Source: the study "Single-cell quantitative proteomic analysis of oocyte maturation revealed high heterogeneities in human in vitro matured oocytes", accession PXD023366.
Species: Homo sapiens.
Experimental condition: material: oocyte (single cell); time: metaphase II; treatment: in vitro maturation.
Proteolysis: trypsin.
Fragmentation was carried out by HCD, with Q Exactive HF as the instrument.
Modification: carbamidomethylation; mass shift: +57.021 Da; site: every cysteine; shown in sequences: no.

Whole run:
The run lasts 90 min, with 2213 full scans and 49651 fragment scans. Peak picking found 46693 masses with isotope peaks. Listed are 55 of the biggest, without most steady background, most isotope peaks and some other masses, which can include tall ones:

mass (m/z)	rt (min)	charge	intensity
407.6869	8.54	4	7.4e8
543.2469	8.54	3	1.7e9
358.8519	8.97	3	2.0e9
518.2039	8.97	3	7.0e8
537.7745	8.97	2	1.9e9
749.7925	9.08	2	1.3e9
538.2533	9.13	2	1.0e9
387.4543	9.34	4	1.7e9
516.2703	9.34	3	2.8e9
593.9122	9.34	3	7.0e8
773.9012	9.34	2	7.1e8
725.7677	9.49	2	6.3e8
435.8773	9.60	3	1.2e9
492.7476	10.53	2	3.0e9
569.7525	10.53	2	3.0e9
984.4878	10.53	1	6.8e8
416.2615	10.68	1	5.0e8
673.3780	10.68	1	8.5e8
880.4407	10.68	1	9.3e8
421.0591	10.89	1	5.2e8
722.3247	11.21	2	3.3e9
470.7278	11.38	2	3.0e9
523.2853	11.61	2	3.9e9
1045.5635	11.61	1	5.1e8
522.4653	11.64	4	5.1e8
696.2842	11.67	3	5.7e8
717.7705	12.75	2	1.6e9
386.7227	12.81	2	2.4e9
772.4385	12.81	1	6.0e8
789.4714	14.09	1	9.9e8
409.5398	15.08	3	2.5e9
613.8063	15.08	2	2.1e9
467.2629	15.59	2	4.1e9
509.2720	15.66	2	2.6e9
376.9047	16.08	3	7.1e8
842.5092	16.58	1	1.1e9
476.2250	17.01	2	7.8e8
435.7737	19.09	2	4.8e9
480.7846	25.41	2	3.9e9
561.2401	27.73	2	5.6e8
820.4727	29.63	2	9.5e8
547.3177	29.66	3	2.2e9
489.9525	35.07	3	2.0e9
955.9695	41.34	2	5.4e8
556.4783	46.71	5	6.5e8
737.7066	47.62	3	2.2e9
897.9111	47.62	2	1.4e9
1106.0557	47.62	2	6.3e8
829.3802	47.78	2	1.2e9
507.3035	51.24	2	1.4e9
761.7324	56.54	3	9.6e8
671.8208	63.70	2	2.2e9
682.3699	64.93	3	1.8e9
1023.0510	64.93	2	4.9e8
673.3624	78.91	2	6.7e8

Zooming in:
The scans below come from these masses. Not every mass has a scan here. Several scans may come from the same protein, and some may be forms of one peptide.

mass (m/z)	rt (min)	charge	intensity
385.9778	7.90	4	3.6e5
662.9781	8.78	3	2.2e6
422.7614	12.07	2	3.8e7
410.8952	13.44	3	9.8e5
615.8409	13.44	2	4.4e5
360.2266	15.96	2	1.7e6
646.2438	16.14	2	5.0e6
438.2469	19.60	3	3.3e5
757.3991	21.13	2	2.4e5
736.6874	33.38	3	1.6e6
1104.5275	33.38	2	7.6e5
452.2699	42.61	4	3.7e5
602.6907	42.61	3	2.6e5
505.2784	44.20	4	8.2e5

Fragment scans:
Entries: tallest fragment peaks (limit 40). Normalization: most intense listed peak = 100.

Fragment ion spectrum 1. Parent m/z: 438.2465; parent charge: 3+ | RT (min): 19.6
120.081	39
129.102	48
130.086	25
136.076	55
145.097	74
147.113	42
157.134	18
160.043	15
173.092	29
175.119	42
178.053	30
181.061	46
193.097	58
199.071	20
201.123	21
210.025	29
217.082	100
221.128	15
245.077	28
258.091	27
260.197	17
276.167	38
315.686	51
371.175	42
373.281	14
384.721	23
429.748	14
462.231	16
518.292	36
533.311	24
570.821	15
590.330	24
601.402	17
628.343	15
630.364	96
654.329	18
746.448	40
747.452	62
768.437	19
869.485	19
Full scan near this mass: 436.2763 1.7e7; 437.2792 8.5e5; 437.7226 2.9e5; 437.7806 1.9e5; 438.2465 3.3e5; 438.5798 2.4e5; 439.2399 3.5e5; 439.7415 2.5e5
Fragment annotation: 175.119 is y1 +R, 276.167 is y2 +T, 518.292 is y4 +IE, 768.437 is y6 +HI, 384.721 is y6^2, 869.485 is y7 +T, 570.821 is y10^2 +TGL, 173.092 is b2 +TA, 145.097 is a2
First choice: TATGLTHIIETR
Probability correct: 0.99
Protein: Intermembrane lipid transfer protein VPS13C (VPS13C, Q709C8)

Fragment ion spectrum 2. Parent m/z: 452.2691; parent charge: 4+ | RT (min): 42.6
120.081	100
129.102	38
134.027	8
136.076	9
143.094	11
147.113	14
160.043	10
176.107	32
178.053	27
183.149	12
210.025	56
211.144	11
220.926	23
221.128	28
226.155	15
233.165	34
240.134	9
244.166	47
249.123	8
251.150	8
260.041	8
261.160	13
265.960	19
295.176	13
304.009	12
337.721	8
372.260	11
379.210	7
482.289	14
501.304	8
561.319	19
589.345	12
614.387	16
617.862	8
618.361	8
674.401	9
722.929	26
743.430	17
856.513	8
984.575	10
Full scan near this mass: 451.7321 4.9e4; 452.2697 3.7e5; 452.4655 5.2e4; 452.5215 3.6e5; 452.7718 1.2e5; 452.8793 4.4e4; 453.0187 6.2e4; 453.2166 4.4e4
Fragment annotation: 147.113 is y1 +K, 244.166 is y2 +P, 372.260 is y3 +K, 501.304 is y4 +E, 614.387 is y5 +L, 743.430 is y6 +E, 856.513 is y7 +I, 984.575 is y8 +Q, 561.319 is y9^2 +H, 617.862 is y10^2 +L, 674.401 is y11^2 +L, 722.929 is y12^2 +P, 482.289 is y12^3, 261.160 is b2 +IF, 129.102 is y1-18, 226.155 is y2-18, 233.165 is a2, 183.149 is int PL-28, 211.144 is int PL, 221.128 is int FT-28, 249.123 is int FT, 251.150 is int LH, 379.210 is int LHQ, 589.345 is int PLLHQ, 120.081 is imm. F, 618.361 is y10^2 M+1
First choice: IFTPLLHQIELEKPK
Probability correct: 0.99
Protein: Glucose-6-phosphate 1-dehydrogenase (G6PD, P11413)

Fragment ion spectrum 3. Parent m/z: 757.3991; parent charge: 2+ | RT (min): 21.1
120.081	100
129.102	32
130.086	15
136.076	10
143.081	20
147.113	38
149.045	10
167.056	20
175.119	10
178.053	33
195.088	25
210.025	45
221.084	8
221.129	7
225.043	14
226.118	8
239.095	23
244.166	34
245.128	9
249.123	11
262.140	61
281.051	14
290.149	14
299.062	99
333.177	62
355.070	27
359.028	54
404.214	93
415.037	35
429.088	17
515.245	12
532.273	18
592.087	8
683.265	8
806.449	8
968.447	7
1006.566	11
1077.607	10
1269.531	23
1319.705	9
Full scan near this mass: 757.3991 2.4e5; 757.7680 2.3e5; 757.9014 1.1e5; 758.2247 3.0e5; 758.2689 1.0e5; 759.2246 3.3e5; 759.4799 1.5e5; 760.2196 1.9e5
Fragment annotation: 175.119 is y1 +R, 806.449 is y6, 1006.566 is y8 +TV, 1077.607 is y9 +A, 1319.705 is y11 +NQ, 195.088 is b2 +GH, 532.273 is b10^2, 136.076 is imm. Y
First choice: GHNQATVLQNLYR
Probability correct: 0.85
Protein: Protein maelstrom homolog (MAEL, Q96JY0)

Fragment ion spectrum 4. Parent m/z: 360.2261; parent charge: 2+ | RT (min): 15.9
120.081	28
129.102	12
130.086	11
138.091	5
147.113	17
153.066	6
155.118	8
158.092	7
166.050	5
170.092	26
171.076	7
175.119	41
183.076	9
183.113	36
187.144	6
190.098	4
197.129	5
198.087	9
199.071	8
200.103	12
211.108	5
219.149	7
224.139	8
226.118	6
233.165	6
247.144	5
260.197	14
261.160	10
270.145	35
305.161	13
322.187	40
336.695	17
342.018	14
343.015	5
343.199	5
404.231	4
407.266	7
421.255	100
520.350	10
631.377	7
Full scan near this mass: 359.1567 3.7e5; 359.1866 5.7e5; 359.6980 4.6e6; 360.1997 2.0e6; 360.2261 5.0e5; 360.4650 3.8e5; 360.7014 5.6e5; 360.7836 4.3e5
Fragment annotation: 147.113 is y1 +K, 260.197 is y2 +I, 407.266 is y3 +F, 520.350 is y4 +I, 200.103 is b3 +AGA, 129.102 is y1-18, 130.086 is y1-17, 631.377 is y6-17, 120.081 is imm. F
First choice: AGAIFIK
Probability correct: 0.90
Next best: GLAAFLK (0.05)
More than one sequence is compatible with the scan.
Protein: Probable glucose sensor protein SLC5A4 (SLC5A4, Q9NY91)

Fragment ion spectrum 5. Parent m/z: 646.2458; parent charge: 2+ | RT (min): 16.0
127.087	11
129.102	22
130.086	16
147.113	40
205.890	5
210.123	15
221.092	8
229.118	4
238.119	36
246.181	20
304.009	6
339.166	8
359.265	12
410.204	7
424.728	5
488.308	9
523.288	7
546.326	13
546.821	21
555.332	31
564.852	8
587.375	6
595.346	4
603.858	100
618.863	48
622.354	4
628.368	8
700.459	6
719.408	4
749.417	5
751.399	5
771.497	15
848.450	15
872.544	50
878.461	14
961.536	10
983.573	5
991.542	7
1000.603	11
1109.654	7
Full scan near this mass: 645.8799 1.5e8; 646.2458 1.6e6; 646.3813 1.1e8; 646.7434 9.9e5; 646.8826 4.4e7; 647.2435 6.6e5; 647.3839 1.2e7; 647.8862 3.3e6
Fragment annotation: none
First choice: unidentified

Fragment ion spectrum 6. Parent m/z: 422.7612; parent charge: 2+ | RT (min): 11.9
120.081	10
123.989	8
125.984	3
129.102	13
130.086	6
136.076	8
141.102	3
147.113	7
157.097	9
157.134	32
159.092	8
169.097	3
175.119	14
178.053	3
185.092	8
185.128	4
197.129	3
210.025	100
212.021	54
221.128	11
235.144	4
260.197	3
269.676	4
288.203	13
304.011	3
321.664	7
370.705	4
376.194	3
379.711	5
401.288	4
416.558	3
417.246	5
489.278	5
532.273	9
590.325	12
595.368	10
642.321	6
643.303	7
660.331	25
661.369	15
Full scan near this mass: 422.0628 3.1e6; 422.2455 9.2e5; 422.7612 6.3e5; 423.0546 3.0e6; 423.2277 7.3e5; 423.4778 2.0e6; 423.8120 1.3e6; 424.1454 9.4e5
Fragment annotation: 147.113 is y1 +K, 260.197 is y2 +I, 129.102 is y1-18, 130.086 is y1-17
First choice: KIVEDIK
Probability correct: 0.50
Protein: Actin-related protein T3 (ACTRT3, Q9BYD9), if the peptide is right

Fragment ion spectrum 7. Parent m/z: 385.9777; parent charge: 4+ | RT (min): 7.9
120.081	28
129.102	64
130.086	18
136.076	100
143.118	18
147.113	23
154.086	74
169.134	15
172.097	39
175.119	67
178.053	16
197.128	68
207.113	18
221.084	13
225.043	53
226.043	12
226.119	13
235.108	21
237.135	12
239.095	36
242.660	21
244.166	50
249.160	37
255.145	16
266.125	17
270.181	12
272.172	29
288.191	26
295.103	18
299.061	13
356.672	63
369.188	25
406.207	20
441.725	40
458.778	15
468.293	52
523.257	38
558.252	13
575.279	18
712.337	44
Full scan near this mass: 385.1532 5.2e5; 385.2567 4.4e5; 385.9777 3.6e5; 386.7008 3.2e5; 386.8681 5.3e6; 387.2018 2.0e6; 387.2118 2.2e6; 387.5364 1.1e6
Fragment annotation: 175.119 is y1 +R, 272.172 is y2 +P, 468.293 is y4 +PV, 255.145 is y2-17
First choice: GKRPSPLAHQPVPR isolated at M+1
Probability correct: 0.60
Protein: Kinesin-like protein KIF13B (KIF13B, Q9NQT8), if the peptide is right

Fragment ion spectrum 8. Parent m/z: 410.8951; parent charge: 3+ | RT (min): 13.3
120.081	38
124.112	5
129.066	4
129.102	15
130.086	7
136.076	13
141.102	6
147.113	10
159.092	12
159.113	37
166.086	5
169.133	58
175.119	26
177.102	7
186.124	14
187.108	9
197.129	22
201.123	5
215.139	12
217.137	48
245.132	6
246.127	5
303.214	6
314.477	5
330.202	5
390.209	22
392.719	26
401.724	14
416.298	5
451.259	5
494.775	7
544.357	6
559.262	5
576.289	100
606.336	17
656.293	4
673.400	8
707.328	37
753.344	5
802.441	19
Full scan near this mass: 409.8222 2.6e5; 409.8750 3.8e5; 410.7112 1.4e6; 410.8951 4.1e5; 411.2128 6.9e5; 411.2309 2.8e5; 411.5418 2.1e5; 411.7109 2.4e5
Fragment annotation: 175.119 is y1 +R, 303.214 is y2 +K, 416.298 is y3 +I, 544.357 is y4 +Q, 673.400 is y5 +E, 802.441 is y6 +E, 401.724 is y6^2, 451.259 is y7^2 +V, 494.775 is y8^2 +S, 392.719 is y6-18^2, 215.139 is a2
First choice: ELSVEEQIKR
Probability correct: 0.99
Protein: LIM domain and actin-binding protein 1 (LIMA1, Q9UHB6)

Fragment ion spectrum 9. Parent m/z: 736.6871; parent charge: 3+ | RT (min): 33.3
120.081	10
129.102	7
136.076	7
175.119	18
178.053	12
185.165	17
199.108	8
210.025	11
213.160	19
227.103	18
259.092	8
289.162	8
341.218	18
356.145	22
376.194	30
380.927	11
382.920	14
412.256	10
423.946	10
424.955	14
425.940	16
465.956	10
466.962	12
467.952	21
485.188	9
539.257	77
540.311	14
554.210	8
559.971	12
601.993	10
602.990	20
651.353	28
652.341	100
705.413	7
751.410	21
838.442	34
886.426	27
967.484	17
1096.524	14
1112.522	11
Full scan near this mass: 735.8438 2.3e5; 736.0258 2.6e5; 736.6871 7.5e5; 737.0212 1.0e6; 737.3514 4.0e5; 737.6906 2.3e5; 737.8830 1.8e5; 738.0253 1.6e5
Fragment annotation: 175.119 is y1 +R, 289.162 is y2 +N, 376.194 is y3 +S, 539.257 is y4 +Y, 652.341 is y5 +L, 751.410 is y6 +V, 838.442 is y7 +S, 967.484 is y8 +E, 1096.524 is y9 +E, 213.160 is b2 +VL, 341.218 is b3 +Q, 412.256 is b4 +A, 540.311 is b5 +Q, 886.426 is b9, 1112.522 is b11 +PE, 185.165 is a2, 199.108 is int PE-28, 227.103 is int PE, 259.092 is int EE, 356.145 is int PEE, 485.188 is int PEEE, 136.076 is imm. Y
First choice: VLQAQGSSDPEEESVLYSNR
Probability correct: 0.99
Protein: Mitochondrial import receptor subunit TOM34 (TOMM34, Q15785)

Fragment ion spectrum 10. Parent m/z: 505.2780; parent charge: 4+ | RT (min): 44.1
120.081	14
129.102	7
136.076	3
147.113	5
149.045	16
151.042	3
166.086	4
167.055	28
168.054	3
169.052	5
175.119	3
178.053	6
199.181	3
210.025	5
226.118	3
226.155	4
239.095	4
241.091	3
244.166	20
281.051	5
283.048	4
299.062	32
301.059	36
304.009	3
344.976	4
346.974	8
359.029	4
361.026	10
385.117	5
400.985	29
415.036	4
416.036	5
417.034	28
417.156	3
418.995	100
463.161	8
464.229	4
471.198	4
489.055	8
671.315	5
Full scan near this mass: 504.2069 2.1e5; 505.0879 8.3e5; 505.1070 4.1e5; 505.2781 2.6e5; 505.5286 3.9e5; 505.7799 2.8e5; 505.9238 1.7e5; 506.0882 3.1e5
Fragment annotation: 147.113 is y1 +K, 244.166 is y2 +P, 471.198 is b4, 671.315 is b6 +IS, 129.102 is y1-18, 226.155 is y2-18, 120.081 is imm. F
First choice: AFHDISPQAPTHFLVIPK
Probability correct: 0.60
Protein: Adenosine 5'-monophosphoramidase HINT1 (HINT1, P49773), if the peptide is right

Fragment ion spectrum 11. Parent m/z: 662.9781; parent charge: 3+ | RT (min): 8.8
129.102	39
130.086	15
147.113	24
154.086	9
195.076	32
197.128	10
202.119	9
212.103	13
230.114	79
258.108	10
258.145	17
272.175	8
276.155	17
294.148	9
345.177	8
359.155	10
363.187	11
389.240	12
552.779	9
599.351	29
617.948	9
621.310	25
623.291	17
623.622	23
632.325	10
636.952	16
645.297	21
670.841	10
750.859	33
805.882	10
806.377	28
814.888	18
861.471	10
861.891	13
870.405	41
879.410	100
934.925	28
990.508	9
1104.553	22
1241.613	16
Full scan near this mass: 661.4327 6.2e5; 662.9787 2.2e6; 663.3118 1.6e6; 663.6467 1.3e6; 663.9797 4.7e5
Fragment annotation: 147.113 is y1 +K, 276.155 is y2 +E, 389.240 is y3 +L, 632.325 is y5 +NE, 861.471 is y7 +TK, 990.508 is y8 +E, 1104.553 is y9 +N, 552.779 is y9^2, 1241.613 is y10 +H, 621.310 is y10^2, 670.841 is y11^2 +V, 750.859 is y12^2 +C, 814.888 is y13^2 +Q, 879.410 is y14^2 +E, 230.114 is b2 +TQ, 359.155 is b3 +E, 129.102 is y1-18, 130.086 is y1-17, 258.145 is y2-18, 805.882 is y13-18^2, 806.377 is y13-17^2, 870.405 is y14-18^2, 934.925 is y15-17^2, 212.103 is b2-18, 202.119 is a2, 258.108 is int QE
First choice: TQEQCVHNETKNELEK
Probability correct: 0.99
Protein: Dynamin-like GTPase OPA1, mitochondrial (OPA1, O60313)

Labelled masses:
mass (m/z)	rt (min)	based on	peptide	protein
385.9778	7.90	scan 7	GKRPSPLAHQPVPR isolated at M+1 (uncertain)	KIF13B, if the peptide is right
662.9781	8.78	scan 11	TQEQCVHNETKNELEK	OPA1
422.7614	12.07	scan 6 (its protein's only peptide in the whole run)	KIVEDIK (uncertain)	ACTRT3, if the peptide is right (rests on one peptide)
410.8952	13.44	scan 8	ELSVEEQIKR	LIMA1
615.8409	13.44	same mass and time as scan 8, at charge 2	ELSVEEQIKR	LIMA1
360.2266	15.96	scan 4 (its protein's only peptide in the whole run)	AGAIFIK	SLC5A4 (rests on one peptide)
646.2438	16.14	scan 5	unknown	-
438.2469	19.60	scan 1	TATGLTHIIETR	VPS13C
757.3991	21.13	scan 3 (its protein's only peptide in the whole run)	GHNQATVLQNLYR	MAEL (rests on one peptide)
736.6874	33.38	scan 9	VLQAQGSSDPEEESVLYSNR	TOMM34
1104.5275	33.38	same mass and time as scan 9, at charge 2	VLQAQGSSDPEEESVLYSNR	TOMM34
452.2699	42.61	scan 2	IFTPLLHQIELEKPK	G6PD
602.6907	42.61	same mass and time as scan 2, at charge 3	IFTPLLHQIELEKPK	G6PD
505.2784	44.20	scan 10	AFHDISPQAPTHFLVIPK (uncertain)	HINT1, if the peptide is right